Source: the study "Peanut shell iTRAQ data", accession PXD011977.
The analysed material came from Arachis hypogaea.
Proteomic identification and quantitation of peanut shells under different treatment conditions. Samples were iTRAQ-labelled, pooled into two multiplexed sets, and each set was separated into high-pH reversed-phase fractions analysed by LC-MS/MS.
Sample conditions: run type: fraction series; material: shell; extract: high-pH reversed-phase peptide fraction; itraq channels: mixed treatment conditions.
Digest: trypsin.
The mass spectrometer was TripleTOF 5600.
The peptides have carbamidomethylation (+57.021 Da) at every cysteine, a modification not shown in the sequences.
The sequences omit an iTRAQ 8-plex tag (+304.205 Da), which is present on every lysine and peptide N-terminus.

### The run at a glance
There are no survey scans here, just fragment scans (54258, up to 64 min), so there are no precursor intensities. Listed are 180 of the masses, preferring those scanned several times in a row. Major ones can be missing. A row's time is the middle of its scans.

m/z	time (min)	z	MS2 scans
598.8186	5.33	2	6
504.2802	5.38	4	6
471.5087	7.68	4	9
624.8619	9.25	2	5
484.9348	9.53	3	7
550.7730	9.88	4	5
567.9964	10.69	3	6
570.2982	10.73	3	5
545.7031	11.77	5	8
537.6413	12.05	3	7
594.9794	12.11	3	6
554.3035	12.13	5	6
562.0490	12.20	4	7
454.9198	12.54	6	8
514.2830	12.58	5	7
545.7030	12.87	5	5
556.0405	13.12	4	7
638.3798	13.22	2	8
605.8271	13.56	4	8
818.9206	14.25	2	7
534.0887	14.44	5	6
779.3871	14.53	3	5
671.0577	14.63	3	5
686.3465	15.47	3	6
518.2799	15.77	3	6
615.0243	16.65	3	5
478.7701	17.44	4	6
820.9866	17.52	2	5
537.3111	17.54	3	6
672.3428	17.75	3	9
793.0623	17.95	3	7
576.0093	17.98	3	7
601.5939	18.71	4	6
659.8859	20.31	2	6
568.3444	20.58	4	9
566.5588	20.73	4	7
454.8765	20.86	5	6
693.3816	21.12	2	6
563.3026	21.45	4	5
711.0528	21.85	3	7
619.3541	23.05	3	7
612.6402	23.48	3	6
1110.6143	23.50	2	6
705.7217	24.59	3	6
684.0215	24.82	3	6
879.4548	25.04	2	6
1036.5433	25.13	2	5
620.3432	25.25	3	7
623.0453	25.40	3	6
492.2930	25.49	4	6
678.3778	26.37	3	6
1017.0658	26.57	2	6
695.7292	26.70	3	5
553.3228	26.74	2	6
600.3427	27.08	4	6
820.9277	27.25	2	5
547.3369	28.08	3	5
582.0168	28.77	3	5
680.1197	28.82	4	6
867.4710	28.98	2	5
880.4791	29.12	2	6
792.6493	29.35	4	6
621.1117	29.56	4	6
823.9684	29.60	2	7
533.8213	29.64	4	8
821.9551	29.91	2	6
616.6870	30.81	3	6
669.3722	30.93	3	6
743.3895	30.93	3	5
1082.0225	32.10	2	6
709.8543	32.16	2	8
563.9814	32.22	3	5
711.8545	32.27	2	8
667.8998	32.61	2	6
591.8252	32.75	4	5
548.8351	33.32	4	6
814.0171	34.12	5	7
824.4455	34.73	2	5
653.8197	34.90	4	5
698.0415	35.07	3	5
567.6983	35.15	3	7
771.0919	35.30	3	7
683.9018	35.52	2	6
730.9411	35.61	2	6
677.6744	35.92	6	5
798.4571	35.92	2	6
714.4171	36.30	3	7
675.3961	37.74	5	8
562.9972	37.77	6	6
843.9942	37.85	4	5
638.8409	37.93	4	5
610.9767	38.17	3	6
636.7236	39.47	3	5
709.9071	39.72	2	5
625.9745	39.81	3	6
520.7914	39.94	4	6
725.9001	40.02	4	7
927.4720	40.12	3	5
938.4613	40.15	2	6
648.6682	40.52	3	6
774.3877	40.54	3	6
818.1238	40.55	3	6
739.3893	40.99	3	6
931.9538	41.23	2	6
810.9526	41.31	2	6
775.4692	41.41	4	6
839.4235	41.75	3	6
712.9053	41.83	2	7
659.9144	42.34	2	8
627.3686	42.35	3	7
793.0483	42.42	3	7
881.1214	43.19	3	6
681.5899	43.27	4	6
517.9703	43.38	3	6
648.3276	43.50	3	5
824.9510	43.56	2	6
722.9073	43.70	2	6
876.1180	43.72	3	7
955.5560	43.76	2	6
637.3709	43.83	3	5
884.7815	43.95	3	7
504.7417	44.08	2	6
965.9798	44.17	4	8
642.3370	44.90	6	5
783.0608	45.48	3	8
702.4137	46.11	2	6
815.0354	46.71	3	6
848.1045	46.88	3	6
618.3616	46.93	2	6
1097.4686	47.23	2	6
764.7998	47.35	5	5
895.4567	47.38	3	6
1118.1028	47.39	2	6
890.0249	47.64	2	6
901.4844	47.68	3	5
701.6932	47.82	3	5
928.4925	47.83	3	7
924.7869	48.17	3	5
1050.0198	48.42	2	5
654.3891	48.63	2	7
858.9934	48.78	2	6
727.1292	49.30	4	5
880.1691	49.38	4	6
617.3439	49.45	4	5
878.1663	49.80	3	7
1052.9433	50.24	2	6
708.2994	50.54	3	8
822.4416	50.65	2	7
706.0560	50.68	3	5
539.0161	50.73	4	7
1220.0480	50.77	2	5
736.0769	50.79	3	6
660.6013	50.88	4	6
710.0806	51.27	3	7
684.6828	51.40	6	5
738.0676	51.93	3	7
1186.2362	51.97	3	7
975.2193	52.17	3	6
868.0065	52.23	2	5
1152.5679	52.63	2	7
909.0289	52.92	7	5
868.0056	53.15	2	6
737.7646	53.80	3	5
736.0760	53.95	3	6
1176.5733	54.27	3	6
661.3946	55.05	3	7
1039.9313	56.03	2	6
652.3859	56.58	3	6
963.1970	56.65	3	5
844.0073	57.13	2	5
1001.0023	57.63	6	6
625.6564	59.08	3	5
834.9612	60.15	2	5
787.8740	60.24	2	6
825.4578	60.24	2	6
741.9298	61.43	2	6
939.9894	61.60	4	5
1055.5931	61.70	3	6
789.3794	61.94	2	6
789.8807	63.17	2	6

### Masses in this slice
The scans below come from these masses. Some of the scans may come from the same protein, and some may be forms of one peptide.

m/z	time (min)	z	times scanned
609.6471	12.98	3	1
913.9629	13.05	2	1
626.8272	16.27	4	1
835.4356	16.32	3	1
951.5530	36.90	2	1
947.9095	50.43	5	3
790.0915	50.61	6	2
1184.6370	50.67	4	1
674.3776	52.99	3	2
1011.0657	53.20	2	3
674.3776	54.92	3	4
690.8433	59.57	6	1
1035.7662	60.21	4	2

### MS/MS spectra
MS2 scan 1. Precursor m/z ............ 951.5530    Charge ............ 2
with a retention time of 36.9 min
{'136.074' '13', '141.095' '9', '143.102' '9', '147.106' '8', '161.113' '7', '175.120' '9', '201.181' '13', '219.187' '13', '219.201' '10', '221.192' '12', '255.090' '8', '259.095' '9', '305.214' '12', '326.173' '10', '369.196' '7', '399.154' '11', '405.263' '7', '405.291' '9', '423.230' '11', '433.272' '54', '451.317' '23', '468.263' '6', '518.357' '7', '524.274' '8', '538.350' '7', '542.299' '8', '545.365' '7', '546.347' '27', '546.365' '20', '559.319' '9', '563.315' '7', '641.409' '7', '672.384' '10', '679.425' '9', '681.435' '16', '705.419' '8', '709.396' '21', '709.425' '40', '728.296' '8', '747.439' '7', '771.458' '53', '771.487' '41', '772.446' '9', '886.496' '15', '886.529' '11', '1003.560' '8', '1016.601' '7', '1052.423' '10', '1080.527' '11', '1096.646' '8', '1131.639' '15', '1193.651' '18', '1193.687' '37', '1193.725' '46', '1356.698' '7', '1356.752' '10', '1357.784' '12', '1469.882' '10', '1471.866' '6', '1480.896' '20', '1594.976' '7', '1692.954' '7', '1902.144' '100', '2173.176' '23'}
Fragment matches: 175.120 -> y1 +R | 559.319 -> y5 | 771.458 -> y7 +VL | 886.496 -> y8 +N[+0.9840] | 1096.646 -> y10 +PI | 1193.687 -> y11 +P | 1356.752 -> y12 +Y | 433.272 -> b1 +Q | 546.347 -> b2 +I | 709.425 -> b3 +Y | 1016.601 -> b6 +PPI | 1131.639 -> b7 +N[+0.9840] | 542.299 -> y5-NH3 | 518.357 -> a2 | 681.435 -> a3 | 326.173 -> internal-PIN[+0.9840] | 136.074 -> imm. Y | 305.214 -> cleaved tag
Rank 1: QIYPPIN[+0.9840]VLPSLSR, 99%
Source protein: Vacuolar proton pump subunit B (Ahy_A09g041904, A0A445BE58)

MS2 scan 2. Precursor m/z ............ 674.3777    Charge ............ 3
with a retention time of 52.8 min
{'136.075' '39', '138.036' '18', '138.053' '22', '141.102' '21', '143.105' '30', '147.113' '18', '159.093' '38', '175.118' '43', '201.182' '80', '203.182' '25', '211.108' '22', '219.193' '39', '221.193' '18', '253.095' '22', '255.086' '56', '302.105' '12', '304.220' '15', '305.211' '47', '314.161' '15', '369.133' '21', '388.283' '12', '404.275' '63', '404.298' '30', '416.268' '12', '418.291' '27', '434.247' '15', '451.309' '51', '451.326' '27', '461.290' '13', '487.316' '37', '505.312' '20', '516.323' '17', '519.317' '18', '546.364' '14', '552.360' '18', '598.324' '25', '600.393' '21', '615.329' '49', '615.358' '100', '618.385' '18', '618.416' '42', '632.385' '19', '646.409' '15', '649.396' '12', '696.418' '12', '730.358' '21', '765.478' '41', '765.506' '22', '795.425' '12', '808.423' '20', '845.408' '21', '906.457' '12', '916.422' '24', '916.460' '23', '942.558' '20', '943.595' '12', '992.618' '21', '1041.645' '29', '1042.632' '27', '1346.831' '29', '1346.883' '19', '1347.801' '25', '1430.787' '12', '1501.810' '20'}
Fragment matches: 175.118 -> y1 +R | 615.358 -> y5 | 845.408 -> y7 +N[+0.9840]D | 916.422 -> y8 +A | 404.275 -> b1 +V | 618.416 -> b3 +TL | 765.478 -> b4 +F | 992.618 -> b6 +LN | 598.324 -> y5-NH3 | 487.316 -> b2-H2O | 600.393 -> b3-H2O | 305.211 -> cleaved tag
Rank 1: VTLFLNLAN[+0.9840]DPTIER, 95%
Source protein: Vacuolar proton pump subunit B (Ahy_A09g041904, A0A445BE58)

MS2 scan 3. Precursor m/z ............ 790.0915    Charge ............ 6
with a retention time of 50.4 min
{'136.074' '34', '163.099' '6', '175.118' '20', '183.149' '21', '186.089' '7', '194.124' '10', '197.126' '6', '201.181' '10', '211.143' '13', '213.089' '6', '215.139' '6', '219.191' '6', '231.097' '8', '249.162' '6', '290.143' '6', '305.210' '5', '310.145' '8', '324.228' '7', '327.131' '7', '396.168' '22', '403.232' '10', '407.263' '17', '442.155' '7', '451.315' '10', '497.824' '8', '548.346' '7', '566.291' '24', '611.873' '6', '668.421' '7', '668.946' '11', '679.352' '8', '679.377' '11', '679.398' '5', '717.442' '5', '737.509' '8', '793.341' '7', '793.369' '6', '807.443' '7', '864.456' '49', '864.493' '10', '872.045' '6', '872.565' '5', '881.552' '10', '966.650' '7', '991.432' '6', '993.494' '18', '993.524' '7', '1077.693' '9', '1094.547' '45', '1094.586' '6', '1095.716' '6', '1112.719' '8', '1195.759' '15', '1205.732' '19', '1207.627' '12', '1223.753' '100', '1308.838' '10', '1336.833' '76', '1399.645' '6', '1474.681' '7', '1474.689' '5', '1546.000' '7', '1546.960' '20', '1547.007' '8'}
Fragment matches: 175.118 -> y1 +R | 290.143 -> y2 +D | 403.232 -> y3 +I | 566.291 -> y4 +Y | 679.377 -> y5 +I | 807.443 -> y6 +Q | 864.456 -> y7 +G | 993.494 -> y8 +E | 1094.547 -> y9 +T | 1207.627 -> y10 +I | 737.509 -> b1 +K | 881.552 -> b3 +GS | 497.824 -> b4 2+ +I | 1095.716 -> b5 +T | 548.346 -> b5 2+ | 1223.753 -> b6 +Q | 1336.833 -> b7 +I | 717.442 -> b8 2+ +P | 1546.960 -> b9 +I | 1077.693 -> b5-H2O | 1205.732 -> b6-H2O | 872.045 -> b11-H2O 2+ | 1195.759 -> a6 | 1308.838 -> a7 | 183.149 -> internal-IP-CO | 197.126 -> internal-IT-H2O | 211.143 -> internal-IP | 215.139 -> internal-IT | 231.097 -> internal-TE | 324.228 -> internal-IPI | 327.131 -> internal-PND | 442.155 -> internal-PNDD | 136.074 -> imm. Y | 305.210 -> cleaved tag
Rank 1: KGSITQIPILTMPNDDITHPTPDLTGYITEGQIYIDR, 99%
Source protein: Vacuolar proton pump subunit B (Ahy_A09g041904, A0A445BE58)

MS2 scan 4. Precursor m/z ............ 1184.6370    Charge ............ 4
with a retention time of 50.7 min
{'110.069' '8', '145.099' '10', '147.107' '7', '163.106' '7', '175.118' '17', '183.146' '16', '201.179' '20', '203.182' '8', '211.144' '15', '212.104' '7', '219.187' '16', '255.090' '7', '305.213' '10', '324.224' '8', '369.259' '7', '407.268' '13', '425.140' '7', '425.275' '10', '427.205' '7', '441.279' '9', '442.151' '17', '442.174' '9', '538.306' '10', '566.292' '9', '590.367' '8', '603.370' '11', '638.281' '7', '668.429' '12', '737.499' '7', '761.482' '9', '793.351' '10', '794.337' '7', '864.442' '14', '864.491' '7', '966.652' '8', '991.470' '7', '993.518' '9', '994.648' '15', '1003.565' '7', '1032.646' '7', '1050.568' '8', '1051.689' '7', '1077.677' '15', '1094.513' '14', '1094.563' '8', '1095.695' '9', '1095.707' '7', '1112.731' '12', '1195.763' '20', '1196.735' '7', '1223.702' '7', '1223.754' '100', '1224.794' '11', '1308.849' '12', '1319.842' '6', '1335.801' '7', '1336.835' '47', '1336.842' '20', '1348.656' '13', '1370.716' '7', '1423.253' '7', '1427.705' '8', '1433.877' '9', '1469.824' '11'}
Same neutral mass as scan 3, at another charge and at about the same time. Shared peaks include that scan's b1, b5, b6, b7, y1, y4, y7 and y9.
Fragment matches: 175.118 -> y1 +R | 566.292 -> y4 +YID | 864.442 -> y7 +GQI | 993.518 -> y8 +E | 1094.563 -> y9 +T | 1370.716 -> y11 +YI | 1427.705 -> y12 +G | 737.499 -> b1 +K | 369.259 -> b1 2+ | 441.279 -> b3 2+ +GS | 994.648 -> b4 +I | 1095.695 -> b5 +T | 1223.754 -> b6 +Q | 1336.842 -> b7 +I | 1433.877 -> b8 +P | 1223.702 -> b17 2+ | 1077.677 -> b5-H2O | 603.370 -> b6-H2O 2+ | 966.652 -> a4 | 1195.763 -> a6 | 1308.849 -> a7 | 324.224 -> internal-IPI | 425.275 -> internal-PILT | 110.069 -> imm. H | 305.213 -> cleaved tag
Rank 1: KGSITQIPILTMPNDDITHPTPDLTGYITEGQIYIDR, 90%
Source protein: Vacuolar proton pump subunit B (Ahy_A09g041904, A0A445BE58)

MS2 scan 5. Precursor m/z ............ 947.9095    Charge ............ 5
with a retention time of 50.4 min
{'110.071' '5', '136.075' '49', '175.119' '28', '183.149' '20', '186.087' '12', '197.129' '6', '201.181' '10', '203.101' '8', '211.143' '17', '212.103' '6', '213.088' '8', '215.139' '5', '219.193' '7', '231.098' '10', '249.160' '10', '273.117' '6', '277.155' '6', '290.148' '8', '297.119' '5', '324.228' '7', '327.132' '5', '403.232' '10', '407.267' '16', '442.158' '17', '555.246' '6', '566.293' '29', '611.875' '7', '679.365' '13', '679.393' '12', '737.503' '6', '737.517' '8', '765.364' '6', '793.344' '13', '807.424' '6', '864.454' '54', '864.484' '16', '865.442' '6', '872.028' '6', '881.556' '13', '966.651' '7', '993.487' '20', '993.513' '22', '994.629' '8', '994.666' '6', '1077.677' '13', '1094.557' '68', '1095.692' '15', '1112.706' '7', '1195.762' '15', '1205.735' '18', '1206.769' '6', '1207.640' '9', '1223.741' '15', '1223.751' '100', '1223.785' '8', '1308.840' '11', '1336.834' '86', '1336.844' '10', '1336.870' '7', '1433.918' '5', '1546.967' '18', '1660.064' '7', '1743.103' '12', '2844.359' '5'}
The same neutral mass as scan 3, at another charge and at about the same time. The peaks in common include scan 3's y2, y3, y4, y5, y7, y8, y9 and y10.
Fragment matches: 175.119 -> y1 +R | 290.148 -> y2 +D | 403.232 -> y3 +I | 566.293 -> y4 +Y | 679.365 -> y5 +I | 807.424 -> y6 +Q | 864.454 -> y7 +G | 993.487 -> y8 +E | 1094.557 -> y9 +T | 1207.640 -> y10 +I | 2844.359 -> y25 | 737.517 -> b1 +K | 881.556 -> b3 +GS | 994.666 -> b4 +I | 1095.692 -> b5 +T | 1223.751 -> b6 +Q | 1336.844 -> b7 +I | 1433.918 -> b8 +P | 1546.967 -> b9 +I | 1660.064 -> b10 +L | 273.117 -> y2-NH3 | 1077.677 -> b5-H2O | 1205.735 -> b6-H2O | 1743.103 -> b11-H2O | 966.651 -> a4 | 1195.762 -> a6 | 1308.840 -> a7 | 183.149 -> internal-IP-CO | 186.087 -> internal-GQ | 197.129 -> internal-IT-H2O | 203.101 -> internal-TE-CO | 211.143 -> internal-IP | 212.103 -> internal-PN | 213.088 -> internal-PD | 215.139 -> internal-IT | 231.098 -> internal-TE | 249.160 -> internal-YI-CO | 277.155 -> internal-YI | 324.228 -> internal-IPI | 327.132 -> internal-PND | 442.158 -> internal-PNDD | 110.071 -> imm. H | 136.075 -> imm. Y
Rank 1: KGSITQIPILTMPNDDITHPTPDLTGYITEGQIYIDR, 99%
Source protein: Vacuolar proton pump subunit B (Ahy_A09g041904, A0A445BE58)

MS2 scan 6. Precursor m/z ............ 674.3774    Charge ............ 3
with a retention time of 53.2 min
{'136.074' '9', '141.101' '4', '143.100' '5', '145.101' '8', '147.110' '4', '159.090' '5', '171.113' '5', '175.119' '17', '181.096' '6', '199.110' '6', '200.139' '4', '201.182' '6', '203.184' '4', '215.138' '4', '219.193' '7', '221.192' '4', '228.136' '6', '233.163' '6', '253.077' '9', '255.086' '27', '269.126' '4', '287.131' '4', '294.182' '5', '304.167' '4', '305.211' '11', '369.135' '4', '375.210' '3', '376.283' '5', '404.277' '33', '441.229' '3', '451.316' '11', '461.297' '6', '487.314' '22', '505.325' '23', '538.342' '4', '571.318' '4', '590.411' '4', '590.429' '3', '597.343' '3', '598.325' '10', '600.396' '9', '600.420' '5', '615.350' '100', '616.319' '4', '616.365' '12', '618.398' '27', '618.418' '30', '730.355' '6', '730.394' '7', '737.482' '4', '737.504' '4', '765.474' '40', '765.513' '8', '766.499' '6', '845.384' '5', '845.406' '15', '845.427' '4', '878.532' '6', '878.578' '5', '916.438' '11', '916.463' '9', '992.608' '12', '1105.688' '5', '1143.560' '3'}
Same precursor as scan 2 and at about the same time. The peaks in common include that scan's b1, b3, b4, b6, y1, y5, y7 and y8.
Fragment matches: 175.119 -> y1 +R | 304.167 -> y2 +E | 615.350 -> y5 +PTI | 845.406 -> y7 +N[+0.9840]D | 916.438 -> y8 +A | 1143.560 -> y10 +NL | 404.277 -> b1 +V | 505.325 -> b2 +T | 618.418 -> b3 +L | 765.474 -> b4 +F | 878.578 -> b5 +L | 992.608 -> b6 +N | 1105.688 -> b7 +L | 287.131 -> y2-NH3 | 597.343 -> y5-H2O | 598.325 -> y5-NH3 | 487.314 -> b2-H2O | 600.396 -> b3-H2O | 376.283 -> a1 | 590.411 -> a3 | 737.482 -> a4 | 171.113 -> internal-PT-CO | 181.096 -> internal-PT-H2O | 199.110 -> internal-PT | 200.139 -> internal-LN-CO | 215.138 -> internal-TL | 228.136 -> internal-LN | 305.211 -> cleaved tag
Rank 1: VTLFLNLAN[+0.9840]DPTIER, 95%
Source protein: Vacuolar proton pump subunit B (Ahy_A09g041904, A0A445BE58)

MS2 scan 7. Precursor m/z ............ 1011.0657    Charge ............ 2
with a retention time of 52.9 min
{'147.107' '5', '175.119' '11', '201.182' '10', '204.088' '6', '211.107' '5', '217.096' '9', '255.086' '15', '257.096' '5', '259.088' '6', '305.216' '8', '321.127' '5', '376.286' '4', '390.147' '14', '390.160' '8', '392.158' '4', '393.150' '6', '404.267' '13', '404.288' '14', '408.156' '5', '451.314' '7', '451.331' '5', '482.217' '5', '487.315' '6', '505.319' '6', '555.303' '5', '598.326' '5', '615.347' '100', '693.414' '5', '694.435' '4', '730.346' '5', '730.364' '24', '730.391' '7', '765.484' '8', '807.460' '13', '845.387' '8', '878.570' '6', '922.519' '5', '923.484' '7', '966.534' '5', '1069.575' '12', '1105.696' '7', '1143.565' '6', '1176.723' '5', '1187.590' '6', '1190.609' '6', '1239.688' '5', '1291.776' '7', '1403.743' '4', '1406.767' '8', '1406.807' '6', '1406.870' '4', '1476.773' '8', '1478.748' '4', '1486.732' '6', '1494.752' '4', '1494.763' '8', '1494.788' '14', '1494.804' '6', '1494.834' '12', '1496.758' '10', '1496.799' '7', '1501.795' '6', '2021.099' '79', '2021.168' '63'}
The same neutral mass as scan 2, in a different charge state and at about the same time. Recurring here: that scan's b4, y1 and y5.
Fragment matches: 175.119 -> y1 +R | 615.347 -> y5 | 730.364 -> y6 +D | 845.387 -> y7 +N[+0.9840] | 1143.565 -> y10 +NLA | 1403.743 -> y12 +FL | 404.288 -> b1 +V | 505.319 -> b2 +T | 765.484 -> b4 +LF | 878.570 -> b5 +L | 1105.696 -> b7 +NL | 1176.723 -> b8 +A | 1291.776 -> b9 +N[+0.9840] | 1406.767 -> b10 +D | 598.326 -> y5-NH3 | 487.315 -> b2-H2O | 376.286 -> a1
Rank 1: VTLFLNLAN[+0.9840]DPTIER, 99%
Source protein: Vacuolar proton pump subunit B (Ahy_A09g041904, A0A445BE58)

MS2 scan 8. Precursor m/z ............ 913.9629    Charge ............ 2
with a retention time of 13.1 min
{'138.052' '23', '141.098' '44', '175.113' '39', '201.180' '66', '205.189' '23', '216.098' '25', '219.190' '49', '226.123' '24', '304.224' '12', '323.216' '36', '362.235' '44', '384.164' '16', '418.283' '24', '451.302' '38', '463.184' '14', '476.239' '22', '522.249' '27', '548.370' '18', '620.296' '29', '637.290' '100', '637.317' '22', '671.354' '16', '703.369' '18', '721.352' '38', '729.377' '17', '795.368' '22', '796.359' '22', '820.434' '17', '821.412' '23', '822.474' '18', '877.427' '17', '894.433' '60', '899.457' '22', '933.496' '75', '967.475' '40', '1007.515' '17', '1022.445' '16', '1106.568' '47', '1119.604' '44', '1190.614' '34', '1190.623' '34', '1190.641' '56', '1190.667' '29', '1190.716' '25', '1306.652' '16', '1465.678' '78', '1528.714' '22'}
Fragment matches: 476.239 -> y4 | 620.296 -> y6 +GS | 721.352 -> y7 +T | 933.496 -> y9 +LV | 1119.604 -> y11 +SV | 1190.641 -> y12 +A | 1465.678 -> y14 +CD | 362.235 -> b1 +G | 637.290 -> b3 +CD | 795.368 -> b5 +AS | 894.433 -> b6 +V | 1007.515 -> b7 +L | 1106.568 -> b8 +V | 216.098 -> internal-GSA
Rank 1: GCDASVLVTGSATER, 99%
Source protein: Peroxidase (Ahy_A10g050804, A0A445BAJ7)

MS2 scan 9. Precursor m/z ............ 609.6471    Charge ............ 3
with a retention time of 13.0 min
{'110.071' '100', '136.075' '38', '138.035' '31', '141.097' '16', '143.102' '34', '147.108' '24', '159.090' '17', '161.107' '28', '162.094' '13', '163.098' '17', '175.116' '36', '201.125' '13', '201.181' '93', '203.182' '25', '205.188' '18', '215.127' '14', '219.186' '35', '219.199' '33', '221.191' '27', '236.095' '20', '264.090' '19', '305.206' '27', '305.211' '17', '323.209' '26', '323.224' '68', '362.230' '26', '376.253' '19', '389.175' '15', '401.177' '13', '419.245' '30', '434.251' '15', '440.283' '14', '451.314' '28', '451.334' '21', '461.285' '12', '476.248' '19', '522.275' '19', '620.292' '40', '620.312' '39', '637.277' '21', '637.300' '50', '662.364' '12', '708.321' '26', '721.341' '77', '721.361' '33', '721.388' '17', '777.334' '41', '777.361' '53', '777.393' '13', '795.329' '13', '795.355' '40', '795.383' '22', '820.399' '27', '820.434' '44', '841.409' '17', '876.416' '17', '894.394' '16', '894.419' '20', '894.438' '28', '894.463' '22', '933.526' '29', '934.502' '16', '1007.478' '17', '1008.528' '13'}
Same neutral mass as scan 8, in a different charge state and at about the same time. Shared peaks include scan 8's b1, b3, b5, b6, y4, y6 and y7.
Fragment matches: 175.116 -> y1 +R | 476.248 -> y4 +ATE | 620.292 -> y6 +GS | 721.341 -> y7 +T | 820.399 -> y8 +V | 362.230 -> b1 +G | 522.275 -> b2 +C | 637.300 -> b3 +D | 708.321 -> b4 +A | 795.355 -> b5 +S | 894.438 -> b6 +V | 777.361 -> b5-H2O | 876.416 -> b6-H2O | 305.211 -> cleaved tag
Rank 1: GCDASVLVTGSATER, 99%
Source protein: Peroxidase (Ahy_A10g050804, A0A445BAJ7)

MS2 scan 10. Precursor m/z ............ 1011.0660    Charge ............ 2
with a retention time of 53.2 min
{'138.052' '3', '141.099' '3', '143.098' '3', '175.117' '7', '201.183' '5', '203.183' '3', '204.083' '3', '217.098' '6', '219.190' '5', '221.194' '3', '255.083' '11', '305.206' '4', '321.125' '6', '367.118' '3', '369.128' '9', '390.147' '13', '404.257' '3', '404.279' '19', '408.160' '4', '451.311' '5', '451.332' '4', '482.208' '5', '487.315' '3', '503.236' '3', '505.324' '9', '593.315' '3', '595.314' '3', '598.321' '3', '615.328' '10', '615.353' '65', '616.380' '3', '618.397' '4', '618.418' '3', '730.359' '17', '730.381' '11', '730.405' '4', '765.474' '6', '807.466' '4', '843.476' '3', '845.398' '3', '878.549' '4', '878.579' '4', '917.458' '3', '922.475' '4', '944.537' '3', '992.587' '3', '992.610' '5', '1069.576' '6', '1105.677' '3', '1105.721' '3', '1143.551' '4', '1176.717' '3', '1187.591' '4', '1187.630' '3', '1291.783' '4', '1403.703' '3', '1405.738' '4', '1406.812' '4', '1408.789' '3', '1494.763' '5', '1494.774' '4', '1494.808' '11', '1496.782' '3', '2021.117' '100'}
The same precursor as scan 7 and at about the same time. Shared peaks include that scan's b5, b7, b8, y1, y5, y6, y7 and y10.
Fragment matches: 175.117 -> y1 +R | 615.353 -> y5 | 730.381 -> y6 +D | 845.398 -> y7 +N[+0.9840] | 1143.551 -> y10 +NLA | 1403.703 -> y12 +FL | 404.279 -> b1 +V | 505.324 -> b2 +T | 618.418 -> b3 +L | 765.474 -> b4 +F | 878.579 -> b5 +L | 992.610 -> b6 +N | 1105.677 -> b7 +L | 1176.717 -> b8 +A | 598.321 -> y5-NH3 | 487.315 -> b2-H2O | 2021.117 -> p
Rank 1: VTLFLNLAN[+0.9840]DPTIER, 99%
Source protein: Vacuolar proton pump subunit B (Ahy_A09g041904, A0A445BE58)

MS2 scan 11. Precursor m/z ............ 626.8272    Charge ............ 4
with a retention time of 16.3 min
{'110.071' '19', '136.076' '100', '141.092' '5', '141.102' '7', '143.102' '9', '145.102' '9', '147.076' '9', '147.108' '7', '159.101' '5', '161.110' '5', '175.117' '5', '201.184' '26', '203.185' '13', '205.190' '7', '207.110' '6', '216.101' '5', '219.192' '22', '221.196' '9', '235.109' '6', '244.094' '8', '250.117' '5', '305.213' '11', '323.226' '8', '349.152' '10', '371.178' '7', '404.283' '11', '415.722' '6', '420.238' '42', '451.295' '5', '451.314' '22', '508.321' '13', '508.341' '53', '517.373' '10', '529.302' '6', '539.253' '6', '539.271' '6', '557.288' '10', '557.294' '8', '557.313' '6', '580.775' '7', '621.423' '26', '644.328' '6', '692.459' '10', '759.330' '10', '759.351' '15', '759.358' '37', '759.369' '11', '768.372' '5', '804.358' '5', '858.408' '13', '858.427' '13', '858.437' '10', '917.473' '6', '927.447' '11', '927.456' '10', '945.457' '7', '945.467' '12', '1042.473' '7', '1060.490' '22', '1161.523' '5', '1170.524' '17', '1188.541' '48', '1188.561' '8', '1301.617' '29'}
Fragment matches: 451.314 -> y1 +K | 508.341 -> y2 +G | 621.423 -> y3 +I | 692.459 -> y4 +A | 420.238 -> b1 +D | 557.294 -> b2 +H | 644.328 -> b3 +S | 759.358 -> b4 +D | 858.427 -> b5 +V | 945.457 -> b6 +S | 1060.490 -> b7 +N[+0.9840] | 1188.541 -> b8 +Q | 1301.617 -> b9 +L | 768.372 -> b11 2+ +YA | 371.178 -> b4-H2O 2+ | 927.447 -> b6-H2O | 1042.473 -> b7-H2O | 1170.524 -> b8-H2O | 529.302 -> a2 | 235.109 -> internal-YA | 244.094 -> internal-N[+0.9840]Q | 349.152 -> internal-YAN | 110.071 -> imm. H | 136.076 -> imm. Y | 305.213 -> cleaved tag
Rank 1: DHSDVSN[+0.9840]QLYANYAIGK, 95%
Source protein: Vacuolar proton pump subunit B (Ahy_A09g041904, A0A445BE58)

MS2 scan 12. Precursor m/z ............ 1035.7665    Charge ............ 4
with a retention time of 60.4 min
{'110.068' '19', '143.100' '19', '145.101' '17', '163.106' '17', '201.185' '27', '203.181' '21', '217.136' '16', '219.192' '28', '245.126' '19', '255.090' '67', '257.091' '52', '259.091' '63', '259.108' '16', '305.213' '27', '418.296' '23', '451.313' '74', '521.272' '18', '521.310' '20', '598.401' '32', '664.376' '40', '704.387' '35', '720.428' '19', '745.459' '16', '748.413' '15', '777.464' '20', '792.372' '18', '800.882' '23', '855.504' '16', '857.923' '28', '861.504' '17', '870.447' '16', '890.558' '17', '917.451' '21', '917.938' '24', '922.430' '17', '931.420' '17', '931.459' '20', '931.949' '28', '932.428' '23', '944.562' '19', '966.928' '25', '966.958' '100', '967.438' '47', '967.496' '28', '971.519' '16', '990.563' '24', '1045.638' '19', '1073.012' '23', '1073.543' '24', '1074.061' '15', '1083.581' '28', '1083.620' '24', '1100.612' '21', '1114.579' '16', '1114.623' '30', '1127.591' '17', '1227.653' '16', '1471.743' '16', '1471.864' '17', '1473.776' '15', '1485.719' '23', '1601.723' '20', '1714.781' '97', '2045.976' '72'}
Fragment matches: 451.313 -> y1 +K | 745.459 -> y3 +FF | 944.562 -> y5 +AQ | 748.413 -> b4 | 861.504 -> b5 +L | 1127.591 -> b7 +EH | 1485.719 -> b11 | 800.882 -> b12 2+ +D | 1714.781 -> b13 +N | 931.420 -> b14 2+ +F | 966.958 -> b15 2+ +A | 2045.976 -> b16 +I | 1073.012 -> b17 2+ +V | 855.504 -> y4-H2O | 792.372 -> b12-NH3 2+ | 922.430 -> b14-H2O 2+ | 305.213 -> cleaved tag
Rank 1: TDNLLEHGGEDDNFAIVFAAMGVNMETAQFFK, 90%
Source protein: Vacuolar proton pump subunit B (Ahy_A09g041904, A0A445BE58)

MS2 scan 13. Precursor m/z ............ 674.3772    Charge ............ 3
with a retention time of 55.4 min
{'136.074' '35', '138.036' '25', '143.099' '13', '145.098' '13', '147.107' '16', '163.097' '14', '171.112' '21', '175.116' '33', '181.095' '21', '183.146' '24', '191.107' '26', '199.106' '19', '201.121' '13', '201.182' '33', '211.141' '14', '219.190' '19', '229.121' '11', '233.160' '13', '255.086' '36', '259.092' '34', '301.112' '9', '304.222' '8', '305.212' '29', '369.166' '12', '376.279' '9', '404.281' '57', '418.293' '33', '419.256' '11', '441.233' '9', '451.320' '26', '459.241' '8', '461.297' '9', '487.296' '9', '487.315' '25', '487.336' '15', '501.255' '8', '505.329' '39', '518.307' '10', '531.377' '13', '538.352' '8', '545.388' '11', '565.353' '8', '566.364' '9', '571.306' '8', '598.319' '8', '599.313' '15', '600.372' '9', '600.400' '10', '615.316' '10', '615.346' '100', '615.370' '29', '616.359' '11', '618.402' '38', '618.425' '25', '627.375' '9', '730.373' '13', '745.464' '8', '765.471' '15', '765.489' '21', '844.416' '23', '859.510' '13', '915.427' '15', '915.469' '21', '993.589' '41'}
The same precursor as scan 6, but 2 min later. A modification may sit on another residue here, which would move the fragments between the two sites. Recurring here: that scan's b1, b2, b4, y1 and y5.
Fragment matches: 175.116 -> y1 +R | 615.346 -> y5 | 730.373 -> y6 +D | 844.416 -> y7 +N | 404.281 -> b1 +V | 505.329 -> b2 +T | 765.489 -> b4 +LF | 993.589 -> b6 +LN[+0.9840] | 598.319 -> y5-NH3 | 487.315 -> b2-H2O | 600.400 -> b3-H2O | 301.112 -> internal-AND | 441.233 -> internal-PTIE | 305.212 -> cleaved tag
Rank 1: VTLFLN[+0.9840]LANDPTIER, 98%
Source protein: Vacuolar proton pump subunit B (Ahy_A09g041904, A0A445BE58)

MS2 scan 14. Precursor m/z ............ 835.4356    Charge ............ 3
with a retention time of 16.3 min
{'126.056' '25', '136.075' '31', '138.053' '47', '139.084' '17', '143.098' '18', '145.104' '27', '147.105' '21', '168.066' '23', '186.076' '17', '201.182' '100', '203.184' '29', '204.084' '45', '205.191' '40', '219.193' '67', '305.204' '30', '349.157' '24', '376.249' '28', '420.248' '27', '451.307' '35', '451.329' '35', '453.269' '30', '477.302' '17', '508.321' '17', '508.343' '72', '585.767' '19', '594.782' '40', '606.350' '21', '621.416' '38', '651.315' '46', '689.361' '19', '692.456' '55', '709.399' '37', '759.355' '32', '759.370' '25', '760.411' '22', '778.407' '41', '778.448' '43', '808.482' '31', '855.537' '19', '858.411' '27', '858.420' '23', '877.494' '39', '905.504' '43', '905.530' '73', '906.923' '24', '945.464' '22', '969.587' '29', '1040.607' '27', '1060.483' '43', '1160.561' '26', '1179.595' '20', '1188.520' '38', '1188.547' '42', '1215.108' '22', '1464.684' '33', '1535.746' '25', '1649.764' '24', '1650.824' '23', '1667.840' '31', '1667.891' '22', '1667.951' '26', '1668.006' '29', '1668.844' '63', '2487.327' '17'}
The same neutral mass as scan 11, in a different charge state and at about the same time. The peaks in common include that scan's b4, b5, b6, b7, b8, y2, y3 and y4.
Fragment matches: 508.343 -> y2 +GK | 621.416 -> y3 +I | 692.456 -> y4 +A | 855.537 -> y5 +Y | 1040.607 -> y7 +AN | 759.355 -> b4 | 858.420 -> b5 +V | 945.464 -> b6 +S | 1060.483 -> b7 +N[+0.9840] | 1188.547 -> b8 +Q | 594.782 -> b8 2+ | 651.315 -> b9 2+ +L | 1464.684 -> b10 +Y | 1535.746 -> b11 +A | 1649.764 -> b12 +N | 906.923 -> b13 2+ +Y | 585.767 -> b8-H2O 2+ | 759.370 -> b11-H2O 2+ | 136.075 -> imm. Y
Rank 1: DHSDVSN[+0.9840]QLYANYAIGK, 95%
Source protein: Vacuolar proton pump subunit B (Ahy_A09g041904, A0A445BE58)

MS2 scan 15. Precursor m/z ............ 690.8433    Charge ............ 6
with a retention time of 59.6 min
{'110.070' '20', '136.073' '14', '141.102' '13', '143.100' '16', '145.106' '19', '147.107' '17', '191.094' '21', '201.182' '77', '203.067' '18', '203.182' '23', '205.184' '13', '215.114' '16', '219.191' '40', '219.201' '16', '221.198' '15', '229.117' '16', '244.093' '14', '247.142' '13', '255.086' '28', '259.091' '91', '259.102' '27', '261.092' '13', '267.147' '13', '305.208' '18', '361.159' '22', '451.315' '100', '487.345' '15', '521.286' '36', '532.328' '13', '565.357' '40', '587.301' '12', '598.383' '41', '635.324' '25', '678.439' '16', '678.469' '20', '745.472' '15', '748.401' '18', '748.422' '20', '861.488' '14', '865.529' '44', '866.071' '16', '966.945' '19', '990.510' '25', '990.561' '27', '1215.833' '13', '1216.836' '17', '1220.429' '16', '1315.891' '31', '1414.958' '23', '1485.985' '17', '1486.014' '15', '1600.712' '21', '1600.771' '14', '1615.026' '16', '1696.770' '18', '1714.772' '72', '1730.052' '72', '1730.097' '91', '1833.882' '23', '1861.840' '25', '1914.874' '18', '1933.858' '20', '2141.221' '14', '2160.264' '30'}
The same neutral mass as scan 12, at another charge. The peaks in common include scan 12's b4, b5, b13, b15 2+ and y1.
Fragment matches: 451.315 -> y1 +K | 598.383 -> y2 +F | 521.286 -> b2 +TD | 635.324 -> b3 +N | 748.422 -> b4 +L | 861.488 -> b5 +L | 1600.712 -> b12 | 1714.772 -> b13 +N | 1861.840 -> b14 +F | 966.945 -> b15 2+ +A | 1696.770 -> b13-H2O | 1914.874 -> b15-H2O | 244.093 -> internal-GGE | 110.070 -> imm. H | 305.208 -> cleaved tag
Rank 1: TDNLLEHGGEDDNFAIVFAAMGVNMETAQFFK, 90%
Source protein: Vacuolar proton pump subunit B (Ahy_A09g041904, A0A445BE58)

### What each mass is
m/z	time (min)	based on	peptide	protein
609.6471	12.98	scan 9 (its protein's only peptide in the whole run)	GCDASVLVTGSATER	Peroxidase (A0A445BAJ7) (rests on one peptide)
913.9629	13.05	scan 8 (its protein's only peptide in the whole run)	GCDASVLVTGSATER	Peroxidase (A0A445BAJ7) (rests on one peptide)
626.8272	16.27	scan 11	DHSDVSN[+0.9840]QLYANYAIGK	Vacuolar proton pump subunit B (A0A445BE58)
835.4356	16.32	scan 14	DHSDVSN[+0.9840]QLYANYAIGK	Vacuolar proton pump subunit B (A0A445BE58)
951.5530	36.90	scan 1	QIYPPIN[+0.9840]VLPSLSR	Vacuolar proton pump subunit B (A0A445BE58)
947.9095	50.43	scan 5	KGSITQIPILTMPNDDITHPTPDLTGYITEGQIYIDR	Vacuolar proton pump subunit B (A0A445BE58)
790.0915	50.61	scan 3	KGSITQIPILTMPNDDITHPTPDLTGYITEGQIYIDR	Vacuolar proton pump subunit B (A0A445BE58)
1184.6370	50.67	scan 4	KGSITQIPILTMPNDDITHPTPDLTGYITEGQIYIDR	Vacuolar proton pump subunit B (A0A445BE58)
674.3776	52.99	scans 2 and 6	VTLFLNLAN[+0.9840]DPTIER	Vacuolar proton pump subunit B (A0A445BE58)
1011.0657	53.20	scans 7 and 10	VTLFLNLAN[+0.9840]DPTIER	Vacuolar proton pump subunit B (A0A445BE58)
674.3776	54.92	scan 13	VTLFLN[+0.9840]LANDPTIER	Vacuolar proton pump subunit B (A0A445BE58)
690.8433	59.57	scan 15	TDNLLEHGGEDDNFAIVFAAMGVNMETAQFFK	Vacuolar proton pump subunit B (A0A445BE58)
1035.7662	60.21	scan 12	TDNLLEHGGEDDNFAIVFAAMGVNMETAQFFK	Vacuolar proton pump subunit B (A0A445BE58)

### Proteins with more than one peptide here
- Scans 1, 2, 3, 4, 5, 6, 7, 10, 11, 12, 13, 14 and 15: 5 peptides of Vacuolar proton pump subunit B (Ahy_A09g041904, A0A445BE58). These scans cover residues 192-223, 235-249, 339-375, 381-394 and 408-424 of its 557 residues.